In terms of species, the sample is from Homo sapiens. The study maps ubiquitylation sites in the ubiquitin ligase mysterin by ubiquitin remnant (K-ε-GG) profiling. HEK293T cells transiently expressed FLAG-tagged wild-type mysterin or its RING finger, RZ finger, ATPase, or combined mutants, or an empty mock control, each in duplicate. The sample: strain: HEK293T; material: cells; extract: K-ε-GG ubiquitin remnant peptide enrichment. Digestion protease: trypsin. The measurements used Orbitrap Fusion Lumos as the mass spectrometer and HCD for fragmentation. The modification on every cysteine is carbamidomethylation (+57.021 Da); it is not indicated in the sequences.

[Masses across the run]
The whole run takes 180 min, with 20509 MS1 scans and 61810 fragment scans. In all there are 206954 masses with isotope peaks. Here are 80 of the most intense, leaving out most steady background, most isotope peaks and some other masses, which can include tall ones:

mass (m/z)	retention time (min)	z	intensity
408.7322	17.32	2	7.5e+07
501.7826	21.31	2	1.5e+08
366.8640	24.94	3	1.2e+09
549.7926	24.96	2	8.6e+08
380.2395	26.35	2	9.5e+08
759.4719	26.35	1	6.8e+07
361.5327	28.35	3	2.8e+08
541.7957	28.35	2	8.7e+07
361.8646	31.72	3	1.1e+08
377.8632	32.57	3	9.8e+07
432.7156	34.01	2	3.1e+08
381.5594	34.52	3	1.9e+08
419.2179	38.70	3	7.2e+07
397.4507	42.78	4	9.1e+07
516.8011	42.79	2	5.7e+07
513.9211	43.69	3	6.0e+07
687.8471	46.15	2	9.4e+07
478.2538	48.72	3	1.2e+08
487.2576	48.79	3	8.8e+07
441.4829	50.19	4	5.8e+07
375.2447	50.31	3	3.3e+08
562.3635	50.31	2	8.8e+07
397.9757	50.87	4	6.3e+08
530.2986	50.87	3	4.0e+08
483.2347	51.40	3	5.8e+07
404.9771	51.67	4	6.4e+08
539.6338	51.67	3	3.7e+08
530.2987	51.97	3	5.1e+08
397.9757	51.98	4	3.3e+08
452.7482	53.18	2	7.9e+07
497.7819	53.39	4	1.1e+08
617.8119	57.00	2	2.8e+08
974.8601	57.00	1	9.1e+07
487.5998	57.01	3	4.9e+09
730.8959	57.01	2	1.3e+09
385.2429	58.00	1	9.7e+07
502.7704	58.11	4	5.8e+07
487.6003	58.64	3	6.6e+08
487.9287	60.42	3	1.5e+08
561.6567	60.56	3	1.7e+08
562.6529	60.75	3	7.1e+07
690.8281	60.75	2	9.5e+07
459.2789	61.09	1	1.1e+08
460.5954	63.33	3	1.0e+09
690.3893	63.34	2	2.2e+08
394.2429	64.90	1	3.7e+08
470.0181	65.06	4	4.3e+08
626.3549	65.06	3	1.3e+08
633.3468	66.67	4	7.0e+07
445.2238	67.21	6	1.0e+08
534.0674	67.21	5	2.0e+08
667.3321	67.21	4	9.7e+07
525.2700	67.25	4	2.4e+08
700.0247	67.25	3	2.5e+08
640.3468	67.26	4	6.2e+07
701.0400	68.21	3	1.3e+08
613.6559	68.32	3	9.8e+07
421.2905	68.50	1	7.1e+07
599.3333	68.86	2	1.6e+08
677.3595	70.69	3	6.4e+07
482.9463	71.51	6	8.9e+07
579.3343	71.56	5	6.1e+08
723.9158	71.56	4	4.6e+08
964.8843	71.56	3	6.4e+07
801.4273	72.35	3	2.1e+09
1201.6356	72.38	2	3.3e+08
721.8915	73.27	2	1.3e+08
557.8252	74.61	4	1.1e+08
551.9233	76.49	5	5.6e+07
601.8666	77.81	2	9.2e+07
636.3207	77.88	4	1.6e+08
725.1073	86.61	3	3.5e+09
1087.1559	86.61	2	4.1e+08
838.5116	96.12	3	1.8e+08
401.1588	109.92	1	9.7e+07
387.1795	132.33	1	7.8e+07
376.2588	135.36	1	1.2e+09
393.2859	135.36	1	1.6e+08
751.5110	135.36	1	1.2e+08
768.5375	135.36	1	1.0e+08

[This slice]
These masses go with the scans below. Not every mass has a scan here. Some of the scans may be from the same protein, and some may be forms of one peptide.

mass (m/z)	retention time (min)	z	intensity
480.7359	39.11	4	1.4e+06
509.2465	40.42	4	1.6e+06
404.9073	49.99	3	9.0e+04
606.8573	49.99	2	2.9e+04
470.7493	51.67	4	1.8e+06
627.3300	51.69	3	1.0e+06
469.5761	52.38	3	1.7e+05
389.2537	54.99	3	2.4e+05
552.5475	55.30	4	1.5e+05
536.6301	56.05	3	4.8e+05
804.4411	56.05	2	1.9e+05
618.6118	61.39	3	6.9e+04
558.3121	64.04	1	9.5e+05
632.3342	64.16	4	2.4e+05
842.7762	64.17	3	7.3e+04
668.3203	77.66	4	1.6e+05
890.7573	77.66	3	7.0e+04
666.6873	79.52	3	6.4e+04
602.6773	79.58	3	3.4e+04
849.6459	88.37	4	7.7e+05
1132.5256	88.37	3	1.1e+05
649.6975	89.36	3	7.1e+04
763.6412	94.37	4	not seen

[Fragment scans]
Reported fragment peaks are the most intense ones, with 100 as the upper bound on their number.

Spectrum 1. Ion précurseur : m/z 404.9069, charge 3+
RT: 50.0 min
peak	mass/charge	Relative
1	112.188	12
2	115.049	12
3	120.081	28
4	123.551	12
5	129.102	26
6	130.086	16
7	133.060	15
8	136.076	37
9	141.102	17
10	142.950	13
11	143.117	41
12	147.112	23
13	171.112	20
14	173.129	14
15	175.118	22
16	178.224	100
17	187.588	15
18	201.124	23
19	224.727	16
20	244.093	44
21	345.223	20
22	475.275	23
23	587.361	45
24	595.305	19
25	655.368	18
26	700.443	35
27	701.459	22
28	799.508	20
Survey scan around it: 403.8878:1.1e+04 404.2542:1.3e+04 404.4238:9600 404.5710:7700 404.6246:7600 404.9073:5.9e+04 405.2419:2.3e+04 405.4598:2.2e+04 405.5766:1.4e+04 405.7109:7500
Proposed sequence: AVDQVIK[GG]AVR (98%)
Source protein: Phosphatidylinositol 4-phosphate 3-kinase C2 domain-containing subunit alpha (PIK3C2A, O00443)
Peak labels: a2 at 143.117, b2 at 171.112, y1 at 175.118, y3 at 345.223, y4 at 587.361, y5 at 700.443, y6 at 799.508

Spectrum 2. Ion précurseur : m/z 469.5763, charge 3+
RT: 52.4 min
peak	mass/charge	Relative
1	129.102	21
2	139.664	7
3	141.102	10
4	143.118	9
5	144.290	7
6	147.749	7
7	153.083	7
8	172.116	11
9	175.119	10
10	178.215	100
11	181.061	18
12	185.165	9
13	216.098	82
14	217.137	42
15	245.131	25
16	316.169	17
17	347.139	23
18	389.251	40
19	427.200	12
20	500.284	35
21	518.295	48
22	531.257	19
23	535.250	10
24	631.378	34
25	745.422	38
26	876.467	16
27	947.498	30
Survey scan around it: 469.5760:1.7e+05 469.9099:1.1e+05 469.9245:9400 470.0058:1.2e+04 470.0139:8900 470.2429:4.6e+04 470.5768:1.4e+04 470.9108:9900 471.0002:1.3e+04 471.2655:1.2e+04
Proposed sequence: SQMLAMNIEK[GG]K (99%)
Source protein: Eukaryotic translation initiation factor 3 subunit E (EIF3E, P60228)
Peak labels: y1-H2O at 129.102, b2 at 216.098, internal ML-CO at 217.137, internal ML at 245.131, internal MLA at 316.169, b3 at 347.139, y2 at 389.251, y3-H2O at 500.284, y3 at 518.295, b5 at 531.257, y4 at 631.378, y5 at 745.422, y6 at 876.467, y7 at 947.498

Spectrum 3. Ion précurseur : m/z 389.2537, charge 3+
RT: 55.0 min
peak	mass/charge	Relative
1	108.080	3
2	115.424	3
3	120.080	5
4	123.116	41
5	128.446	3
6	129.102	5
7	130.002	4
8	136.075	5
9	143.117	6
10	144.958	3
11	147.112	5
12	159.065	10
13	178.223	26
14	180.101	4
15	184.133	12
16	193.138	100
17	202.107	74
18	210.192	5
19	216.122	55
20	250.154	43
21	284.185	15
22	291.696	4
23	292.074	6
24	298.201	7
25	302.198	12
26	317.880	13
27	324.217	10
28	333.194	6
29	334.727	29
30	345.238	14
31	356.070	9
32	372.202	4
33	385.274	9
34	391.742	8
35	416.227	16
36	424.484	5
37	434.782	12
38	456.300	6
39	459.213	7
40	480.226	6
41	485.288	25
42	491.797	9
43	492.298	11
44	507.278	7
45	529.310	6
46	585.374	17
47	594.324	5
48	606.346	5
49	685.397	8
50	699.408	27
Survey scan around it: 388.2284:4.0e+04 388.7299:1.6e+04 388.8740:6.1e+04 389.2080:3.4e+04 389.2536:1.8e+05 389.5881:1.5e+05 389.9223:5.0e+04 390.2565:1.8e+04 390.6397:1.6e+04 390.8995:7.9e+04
Proposed sequence: not identified

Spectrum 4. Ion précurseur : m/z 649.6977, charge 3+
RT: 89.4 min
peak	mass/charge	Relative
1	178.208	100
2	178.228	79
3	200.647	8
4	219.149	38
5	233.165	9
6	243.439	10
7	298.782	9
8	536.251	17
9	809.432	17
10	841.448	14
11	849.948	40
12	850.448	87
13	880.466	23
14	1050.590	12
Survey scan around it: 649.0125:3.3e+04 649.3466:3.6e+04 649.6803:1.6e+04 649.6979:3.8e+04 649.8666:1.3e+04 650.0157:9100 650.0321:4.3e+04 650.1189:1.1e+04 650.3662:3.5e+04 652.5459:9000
Proposed sequence: LPLTPVFEGLAFK[GG]CIK (50%) / LPLTPVFEGLAFKCIK[GG] (10%) / another sequence or form (40%)
The site of the modification is ambiguous.
Source protein: Nuclear pore complex protein Nup160 (NUP160, Q12769), if the peptide is right
Peak labels, assuming the first: y5 at 809.432, y6 at 880.466, y8 at 1050.590

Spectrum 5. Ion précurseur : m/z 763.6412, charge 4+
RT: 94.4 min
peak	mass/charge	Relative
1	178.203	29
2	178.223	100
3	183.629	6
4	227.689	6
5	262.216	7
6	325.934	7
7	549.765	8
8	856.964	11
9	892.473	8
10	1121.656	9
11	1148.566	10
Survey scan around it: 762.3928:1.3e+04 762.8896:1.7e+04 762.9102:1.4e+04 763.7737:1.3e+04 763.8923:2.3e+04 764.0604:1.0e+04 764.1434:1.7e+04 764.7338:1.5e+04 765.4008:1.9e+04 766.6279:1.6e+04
Proposed sequence: K[GG]ALQEAHQQALDDLQVEEDKVNSLSK at M+1 (45%) / KALQEAHQQALDDLQVEEDK[GG]VNSLSK at M+1 (15%) / another sequence or form (40%)
The site of the modification is ambiguous.
Source protein: Myosin-6 (MYH6, P13533), if the peptide is right
Peak labels, assuming the first: b7 at 892.473, b9 at 1148.566

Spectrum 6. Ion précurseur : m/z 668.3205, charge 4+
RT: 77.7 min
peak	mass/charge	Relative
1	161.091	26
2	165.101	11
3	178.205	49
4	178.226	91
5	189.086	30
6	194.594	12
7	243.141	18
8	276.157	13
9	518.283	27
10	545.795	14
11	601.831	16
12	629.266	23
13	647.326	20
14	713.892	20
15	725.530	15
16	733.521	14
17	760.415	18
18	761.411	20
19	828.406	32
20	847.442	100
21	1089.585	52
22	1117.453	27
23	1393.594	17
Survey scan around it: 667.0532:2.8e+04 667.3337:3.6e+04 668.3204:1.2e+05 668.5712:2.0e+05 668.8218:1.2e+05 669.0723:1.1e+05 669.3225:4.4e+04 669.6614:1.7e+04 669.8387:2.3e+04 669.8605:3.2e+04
Proposed sequence: STFQSHEPEFDYLK[GG]SLEIEEK (90%)
Source protein: Serine/threonine-protein phosphatase 2A 55 kDa regulatory subunit B alpha isoform (PPP2R2A, P63151) (or a close relative)
Peak labels: a2 at 161.091, b2 at 189.086, y2 at 276.157, y4 at 518.283, y9^2 at 601.831, y5 at 647.326, y6 at 760.415, y7 at 847.442, y8 at 1089.585

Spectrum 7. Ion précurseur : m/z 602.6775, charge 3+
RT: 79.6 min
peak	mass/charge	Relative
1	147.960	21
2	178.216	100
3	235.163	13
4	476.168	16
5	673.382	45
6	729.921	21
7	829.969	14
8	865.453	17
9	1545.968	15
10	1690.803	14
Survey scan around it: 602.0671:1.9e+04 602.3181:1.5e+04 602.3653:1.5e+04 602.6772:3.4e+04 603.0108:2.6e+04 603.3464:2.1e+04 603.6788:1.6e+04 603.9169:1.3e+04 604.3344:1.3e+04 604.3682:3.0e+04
Proposed sequence: FSILPK[GG]DKIQDFLK (25%) / FSILPKDK[GG]IQDFLK (20%) / FSILPKDKIQDFLK[GG] (10%) / another sequence or form (45%)
The site of the modification is ambiguous.
Source protein: DNA primase large subunit (PRIM2, P49643), if the peptide is right
Peak labels, assuming the first: y10^2 at 673.382, y11^2 at 729.921, y13^2 at 829.969

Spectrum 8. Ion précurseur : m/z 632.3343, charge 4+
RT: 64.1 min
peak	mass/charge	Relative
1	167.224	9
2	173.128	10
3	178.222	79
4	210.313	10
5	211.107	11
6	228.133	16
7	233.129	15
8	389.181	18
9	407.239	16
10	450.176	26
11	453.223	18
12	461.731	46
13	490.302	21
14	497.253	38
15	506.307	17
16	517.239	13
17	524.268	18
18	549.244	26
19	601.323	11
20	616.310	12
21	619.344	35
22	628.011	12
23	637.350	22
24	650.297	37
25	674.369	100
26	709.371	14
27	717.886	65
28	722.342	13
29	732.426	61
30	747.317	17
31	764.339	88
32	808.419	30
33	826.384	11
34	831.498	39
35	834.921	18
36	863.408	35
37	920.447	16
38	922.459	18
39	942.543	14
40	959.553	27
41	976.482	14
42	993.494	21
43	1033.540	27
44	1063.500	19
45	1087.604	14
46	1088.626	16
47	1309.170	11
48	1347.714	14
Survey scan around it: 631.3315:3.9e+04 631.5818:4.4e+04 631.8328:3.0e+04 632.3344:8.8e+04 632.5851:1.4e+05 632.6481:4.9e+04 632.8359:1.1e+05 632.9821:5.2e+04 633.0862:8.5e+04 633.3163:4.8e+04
Proposed sequence: LGHVVMGNNAVSPYQQVIEK[GG]TK (99%)
Source protein: Eukaryotic translation initiation factor 3 subunit E (EIF3E, P60228)
Peak labels: internal QV at 228.133, internal PYQ at 389.181, b4 at 407.239, b9-NH3^2 at 453.223, b9^2 at 461.731, y3 at 490.302, b10^2 at 497.253, b5 at 506.307, internal PYQQ at 517.239, y4-H2O at 601.323, internal PYQQV at 616.310, y4 at 619.344, b6 at 637.350, y10^2 at 674.369, y11-NH3^2 at 709.371, y11^2 at 717.886, y5 at 732.426, b8 at 808.419, y6 at 831.498, b9 at 922.459, y7-NH3 at 942.543, y7 at 959.553, b10-NH3 at 976.482, b10 at 993.494, y8 at 1087.604, y10 at 1347.714

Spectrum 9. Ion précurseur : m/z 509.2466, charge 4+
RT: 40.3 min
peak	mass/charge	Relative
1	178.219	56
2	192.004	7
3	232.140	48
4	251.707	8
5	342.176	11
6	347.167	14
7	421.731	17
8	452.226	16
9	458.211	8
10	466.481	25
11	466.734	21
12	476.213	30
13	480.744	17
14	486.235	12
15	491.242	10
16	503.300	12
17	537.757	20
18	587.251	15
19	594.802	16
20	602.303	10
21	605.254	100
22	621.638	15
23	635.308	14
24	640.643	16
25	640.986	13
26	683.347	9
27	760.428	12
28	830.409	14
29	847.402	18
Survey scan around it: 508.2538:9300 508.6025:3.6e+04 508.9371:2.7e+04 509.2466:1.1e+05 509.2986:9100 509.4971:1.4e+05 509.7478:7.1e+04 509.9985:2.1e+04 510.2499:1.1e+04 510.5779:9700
Proposed sequence: no reliable match

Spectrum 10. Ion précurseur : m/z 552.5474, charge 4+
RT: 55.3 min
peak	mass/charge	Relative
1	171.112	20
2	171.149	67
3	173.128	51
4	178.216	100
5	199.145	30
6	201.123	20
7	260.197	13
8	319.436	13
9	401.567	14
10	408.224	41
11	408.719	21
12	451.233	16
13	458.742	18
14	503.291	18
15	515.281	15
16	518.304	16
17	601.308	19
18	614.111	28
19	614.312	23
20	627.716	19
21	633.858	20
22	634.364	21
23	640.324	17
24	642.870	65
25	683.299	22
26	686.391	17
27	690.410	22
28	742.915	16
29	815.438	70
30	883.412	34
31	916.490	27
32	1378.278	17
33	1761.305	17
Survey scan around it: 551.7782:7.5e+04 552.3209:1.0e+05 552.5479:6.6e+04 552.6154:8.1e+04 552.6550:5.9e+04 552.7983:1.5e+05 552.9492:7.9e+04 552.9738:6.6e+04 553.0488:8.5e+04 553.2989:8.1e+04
Proposed sequence: VVSISSEHLEPITPTK[GG]NNK (45%) / VVSISSEHLEPITPTKNNK[GG] (10%) / another sequence or form (45%)
The site of the modification is ambiguous.
Source protein: Transcription elongation factor SPT5 (SUPT5H, O00267), if the peptide is right
Peak labels, assuming the first: a2 at 171.149, b2 at 199.145, y6^2 at 408.224, y7^2 at 458.742, y8^2 at 515.281, y6 at 815.438, y7 at 916.490

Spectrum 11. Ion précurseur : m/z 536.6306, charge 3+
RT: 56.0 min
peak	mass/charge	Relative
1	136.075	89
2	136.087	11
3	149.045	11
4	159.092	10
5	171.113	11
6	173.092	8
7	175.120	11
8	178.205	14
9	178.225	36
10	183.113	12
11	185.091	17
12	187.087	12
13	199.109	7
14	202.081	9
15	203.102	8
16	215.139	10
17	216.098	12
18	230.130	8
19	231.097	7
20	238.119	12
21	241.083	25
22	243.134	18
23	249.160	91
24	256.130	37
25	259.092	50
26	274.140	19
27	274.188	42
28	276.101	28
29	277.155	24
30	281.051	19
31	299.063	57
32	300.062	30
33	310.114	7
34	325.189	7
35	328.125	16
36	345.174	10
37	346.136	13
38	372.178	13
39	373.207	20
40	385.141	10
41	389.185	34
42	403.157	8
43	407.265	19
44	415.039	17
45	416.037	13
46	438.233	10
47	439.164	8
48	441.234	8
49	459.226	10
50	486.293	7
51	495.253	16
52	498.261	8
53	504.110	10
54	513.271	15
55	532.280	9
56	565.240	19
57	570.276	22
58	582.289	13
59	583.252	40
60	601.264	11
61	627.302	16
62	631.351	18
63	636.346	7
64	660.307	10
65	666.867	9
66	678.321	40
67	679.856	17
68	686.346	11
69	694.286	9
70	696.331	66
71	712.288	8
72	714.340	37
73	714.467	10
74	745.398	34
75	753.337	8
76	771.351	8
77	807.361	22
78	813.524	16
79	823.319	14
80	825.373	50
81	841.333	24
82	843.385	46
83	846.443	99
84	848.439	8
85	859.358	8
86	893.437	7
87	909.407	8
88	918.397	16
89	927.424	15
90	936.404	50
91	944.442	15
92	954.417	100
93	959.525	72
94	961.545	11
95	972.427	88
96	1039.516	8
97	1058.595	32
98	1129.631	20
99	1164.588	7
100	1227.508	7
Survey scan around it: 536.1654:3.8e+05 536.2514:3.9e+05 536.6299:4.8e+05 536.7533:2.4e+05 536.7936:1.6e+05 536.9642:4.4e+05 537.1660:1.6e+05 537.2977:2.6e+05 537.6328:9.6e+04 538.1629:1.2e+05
Proposed sequence: YLTTAVITNK[GG]DVR (99%)
Source protein: Eukaryotic translation initiation factor 3 subunit E (EIF3E, P60228)
Peak labels: Y immonium at 136.075, y1 at 175.120, a2 at 249.160, internal TTA-H2O at 256.130, internal TTA at 274.140, y2 at 274.188, b2 at 277.155, internal TTAV at 373.207, b5-H2O at 532.280, y4 at 631.351, y5 at 745.398, y6 at 846.443, y7 at 959.525, y8 at 1058.595, y9 at 1129.631

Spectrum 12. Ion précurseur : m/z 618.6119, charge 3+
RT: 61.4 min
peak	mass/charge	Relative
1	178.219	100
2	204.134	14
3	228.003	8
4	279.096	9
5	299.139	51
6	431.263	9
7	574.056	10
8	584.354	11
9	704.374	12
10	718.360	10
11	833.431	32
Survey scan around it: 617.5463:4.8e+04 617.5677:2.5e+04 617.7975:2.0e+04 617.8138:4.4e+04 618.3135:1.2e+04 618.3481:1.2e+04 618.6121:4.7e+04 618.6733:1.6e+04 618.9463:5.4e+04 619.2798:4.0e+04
Proposed sequence: YYYDGDMICK[GG]VQGK (60%) / another sequence or form (40%)
Source protein: GA-binding protein alpha chain (GABPA, Q06546), if the peptide is right
Peak labels: y2 at 204.134, a2 at 299.139, y4 at 431.263, y6 at 833.431

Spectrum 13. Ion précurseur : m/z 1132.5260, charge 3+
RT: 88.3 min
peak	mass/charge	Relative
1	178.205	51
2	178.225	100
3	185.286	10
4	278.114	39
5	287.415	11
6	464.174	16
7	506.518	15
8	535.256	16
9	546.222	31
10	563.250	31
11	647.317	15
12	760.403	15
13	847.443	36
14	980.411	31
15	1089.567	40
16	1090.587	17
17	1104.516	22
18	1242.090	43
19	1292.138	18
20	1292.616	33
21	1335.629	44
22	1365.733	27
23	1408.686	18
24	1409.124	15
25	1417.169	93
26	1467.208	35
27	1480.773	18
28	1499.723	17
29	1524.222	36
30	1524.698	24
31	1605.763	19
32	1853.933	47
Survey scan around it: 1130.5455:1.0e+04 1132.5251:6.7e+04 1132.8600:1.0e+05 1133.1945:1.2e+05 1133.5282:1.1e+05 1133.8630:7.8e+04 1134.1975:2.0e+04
Compared with scan 6, the neutral mass is about 725.30 Da heavier. Shared peaks include that scan's y5, y6, y7 and y8.
Proposed sequence: GEYNVYSTFQSHEPEFDYLK[GG]SLEIEEK (90%)
Source protein: Serine/threonine-protein phosphatase 2A 55 kDa regulatory subunit B alpha isoform (PPP2R2A, P63151) (or a close relative)
Peak labels: internal YN at 278.114, b4 at 464.174, a5 at 535.256, b5-NH3 at 546.222, b5 at 563.250, y5 at 647.317, y6 at 760.403, y7 at 847.443, y8 at 1089.567, y20^2 at 1292.138, y21^2 at 1335.629, y10 at 1365.733, y22^2 at 1417.169, y11 at 1480.773, y14 at 1853.933

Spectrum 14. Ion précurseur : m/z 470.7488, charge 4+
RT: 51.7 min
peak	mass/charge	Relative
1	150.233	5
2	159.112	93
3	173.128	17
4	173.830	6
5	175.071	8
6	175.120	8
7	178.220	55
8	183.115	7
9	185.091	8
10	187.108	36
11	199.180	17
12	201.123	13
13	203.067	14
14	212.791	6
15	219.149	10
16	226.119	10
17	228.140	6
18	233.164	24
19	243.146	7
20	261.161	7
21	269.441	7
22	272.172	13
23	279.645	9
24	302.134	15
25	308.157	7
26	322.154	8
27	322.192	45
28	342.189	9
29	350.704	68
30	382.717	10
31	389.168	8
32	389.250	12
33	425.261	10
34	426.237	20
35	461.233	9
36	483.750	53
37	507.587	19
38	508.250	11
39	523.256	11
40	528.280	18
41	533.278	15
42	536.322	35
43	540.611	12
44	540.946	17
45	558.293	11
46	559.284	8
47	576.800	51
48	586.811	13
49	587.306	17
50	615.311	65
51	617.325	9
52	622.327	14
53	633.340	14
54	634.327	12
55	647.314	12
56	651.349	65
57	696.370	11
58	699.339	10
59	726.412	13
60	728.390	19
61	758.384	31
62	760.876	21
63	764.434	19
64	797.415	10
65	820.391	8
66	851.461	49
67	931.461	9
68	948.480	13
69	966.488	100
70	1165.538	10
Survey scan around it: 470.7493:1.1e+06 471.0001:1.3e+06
Proposed sequence: K[GG]KDEISVDSLDFNKK (85%) / KK[GG]DEISVDSLDFNKK (15%)
The site of the modification is ambiguous.
Source protein: Serine/threonine-protein phosphatase 2A 55 kDa regulatory subunit B alpha isoform (PPP2R2A, P63151)
Peak labels, assuming the first: internal SV-CO at 159.112, internal IS-CO at 173.128, internal DS-CO at 175.071, internal IS-H2O at 183.115, internal SV at 187.108, internal IS at 201.123, internal DS at 203.067, internal NK at 243.146, internal SVD at 302.134, b4^2 at 308.157, y6^2 at 382.717, internal SVDS at 389.168, y3 at 389.250, y7^2 at 426.237, y8^2 at 483.750, y9^2 at 533.278, y4 at 536.322, y10^2 at 576.800, b4 at 615.311, y11^2 at 633.340, y5-NH3 at 634.327, y5 at 651.349, b5 at 728.390, y6 at 764.434, b6-H2O at 797.415, y7 at 851.461, y8-H2O at 948.480, y8 at 966.488

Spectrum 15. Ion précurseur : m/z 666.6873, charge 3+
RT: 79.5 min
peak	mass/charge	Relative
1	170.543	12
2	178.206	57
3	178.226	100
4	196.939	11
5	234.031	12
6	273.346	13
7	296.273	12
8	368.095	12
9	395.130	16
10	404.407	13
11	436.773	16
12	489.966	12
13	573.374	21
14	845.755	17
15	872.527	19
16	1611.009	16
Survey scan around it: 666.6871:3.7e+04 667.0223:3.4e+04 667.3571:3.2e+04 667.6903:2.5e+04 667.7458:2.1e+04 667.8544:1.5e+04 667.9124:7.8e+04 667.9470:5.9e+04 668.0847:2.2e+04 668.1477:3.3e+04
Proposed sequence: ETFQVLNMYGK[GG]VVTVR (60%) / another sequence or form (40%)
Source protein: Transcription elongation factor SPT5 (SUPT5H, O00267), if the peptide is right
Peak labels: y7^2 at 436.773, y5 at 573.374, y7 at 872.527

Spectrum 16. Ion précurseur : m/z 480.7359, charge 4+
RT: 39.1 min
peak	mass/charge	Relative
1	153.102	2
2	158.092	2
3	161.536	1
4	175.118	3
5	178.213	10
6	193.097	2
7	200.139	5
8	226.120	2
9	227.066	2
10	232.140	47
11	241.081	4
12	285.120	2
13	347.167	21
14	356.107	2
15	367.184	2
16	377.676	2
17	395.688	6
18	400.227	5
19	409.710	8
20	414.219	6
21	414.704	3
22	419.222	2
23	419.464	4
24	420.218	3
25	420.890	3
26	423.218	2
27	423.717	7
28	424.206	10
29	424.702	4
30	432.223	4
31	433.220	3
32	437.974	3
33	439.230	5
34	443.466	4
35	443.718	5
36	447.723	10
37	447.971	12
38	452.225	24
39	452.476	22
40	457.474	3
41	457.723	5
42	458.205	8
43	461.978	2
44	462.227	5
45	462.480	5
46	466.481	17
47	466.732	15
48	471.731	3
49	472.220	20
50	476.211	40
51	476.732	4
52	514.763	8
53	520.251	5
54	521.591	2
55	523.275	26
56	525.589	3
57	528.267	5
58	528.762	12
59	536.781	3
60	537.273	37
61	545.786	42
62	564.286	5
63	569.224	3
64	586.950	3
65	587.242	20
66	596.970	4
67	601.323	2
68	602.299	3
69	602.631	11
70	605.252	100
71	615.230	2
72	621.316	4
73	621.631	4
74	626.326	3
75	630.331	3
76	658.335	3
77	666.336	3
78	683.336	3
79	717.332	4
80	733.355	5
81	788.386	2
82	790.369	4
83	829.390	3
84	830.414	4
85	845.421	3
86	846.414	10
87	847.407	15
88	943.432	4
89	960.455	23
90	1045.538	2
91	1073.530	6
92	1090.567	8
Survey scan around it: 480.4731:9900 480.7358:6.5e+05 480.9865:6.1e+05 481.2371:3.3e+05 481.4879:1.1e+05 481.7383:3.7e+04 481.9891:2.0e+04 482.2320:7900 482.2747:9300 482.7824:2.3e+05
Proposed sequence: DKRPEGYNLK[GG]EEDGR (99%)
Source protein: Serine/threonine-protein phosphatase 2A 55 kDa regulatory subunit B alpha isoform (PPP2R2A, P63151)
Peak labels: y1-NH3 at 158.092, y1 at 175.118, b2-H2O at 226.120, y2 at 232.140, y3 at 347.167, b3 at 400.227, b7-H2O^2 at 414.704, b7^2 at 423.717, y6^2 at 424.206, b10^3 at 439.230, y4-H2O at 458.205, b8-H2O^2 at 471.731, b8-NH3^2 at 472.220, y4 at 476.211, b9-H2O^2 at 528.267, b9-NH3^2 at 528.762, b9^2 at 537.273, y5-H2O at 587.242, y14^3 at 602.299, y5 at 605.252, b5 at 626.326, b10^2 at 658.335, b6 at 683.336, b7-NH3 at 829.390, b7 at 846.414, y6 at 847.407, b8-NH3 at 943.432, b8 at 960.455, a9 at 1045.538, b9 at 1073.530

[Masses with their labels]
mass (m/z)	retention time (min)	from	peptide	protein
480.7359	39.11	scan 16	DKRPEGYNLK[GG]EEDGR	PPP2R2A
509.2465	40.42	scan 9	unknown	-
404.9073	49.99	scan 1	AVDQVIK[GG]AVR	PIK3C2A
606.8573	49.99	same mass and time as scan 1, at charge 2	AVDQVIK[GG]AVR	PIK3C2A
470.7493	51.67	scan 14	K[GG]KDEISVDSLDFNKK (site uncertain)	PPP2R2A
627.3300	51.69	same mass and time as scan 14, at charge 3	K[GG]KDEISVDSLDFNKK (site uncertain)	PPP2R2A
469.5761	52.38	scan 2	SQMLAMNIEK[GG]K	EIF3E
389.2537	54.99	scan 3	unknown	-
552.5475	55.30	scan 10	VVSISSEHLEPITPTK[GG]NNK (only a guess)	SUPT5H, if the peptide is right
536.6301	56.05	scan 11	YLTTAVITNK[GG]DVR	EIF3E
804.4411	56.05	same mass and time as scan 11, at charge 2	YLTTAVITNK[GG]DVR	EIF3E
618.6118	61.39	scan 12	YYYDGDMICK[GG]VQGK (uncertain)	GABPA, if the peptide is right
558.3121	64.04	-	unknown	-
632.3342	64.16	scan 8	LGHVVMGNNAVSPYQQVIEK[GG]TK	EIF3E
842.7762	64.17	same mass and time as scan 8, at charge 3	LGHVVMGNNAVSPYQQVIEK[GG]TK	EIF3E
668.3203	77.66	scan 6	STFQSHEPEFDYLK[GG]SLEIEEK	PPP2R2A (or a close relative)
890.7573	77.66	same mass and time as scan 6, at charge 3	STFQSHEPEFDYLK[GG]SLEIEEK	PPP2R2A (or a close relative)
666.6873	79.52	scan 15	ETFQVLNMYGK[GG]VVTVR (uncertain)	SUPT5H, if the peptide is right
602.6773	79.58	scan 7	FSILPK[GG]DKIQDFLK (only a guess)	PRIM2, if the peptide is right
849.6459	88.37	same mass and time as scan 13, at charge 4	GEYNVYSTFQSHEPEFDYLK[GG]SLEIEEK	PPP2R2A (or a close relative)
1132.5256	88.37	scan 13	GEYNVYSTFQSHEPEFDYLK[GG]SLEIEEK	PPP2R2A (or a close relative)
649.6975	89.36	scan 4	LPLTPVFEGLAFK[GG]CIK (only a guess)	NUP160, if the peptide is right
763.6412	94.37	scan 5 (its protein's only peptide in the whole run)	K[GG]ALQEAHQQALDDLQVEEDKVNSLSK at M+1 (only a guess)	MYH6, if the peptide is right (rests on one peptide)

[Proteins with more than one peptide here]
- Scans 2, 8 and 11: 3 peptides of Eukaryotic translation initiation factor 3 subunit E (EIF3E, P60228). These scans cover residues 256-268, 388-409 and 415-425 of its 445 residues.
- Scans 6, 13, 14 and 16: 4 peptides of Serine/threonine-protein phosphatase 2A 55 kDa regulatory subunit B alpha isoform (PPP2R2A, P63151). These scans cover residues 69-95, 128-142 and 404-418 of its 447 residues. 2 of the peptides could also come from a close relative.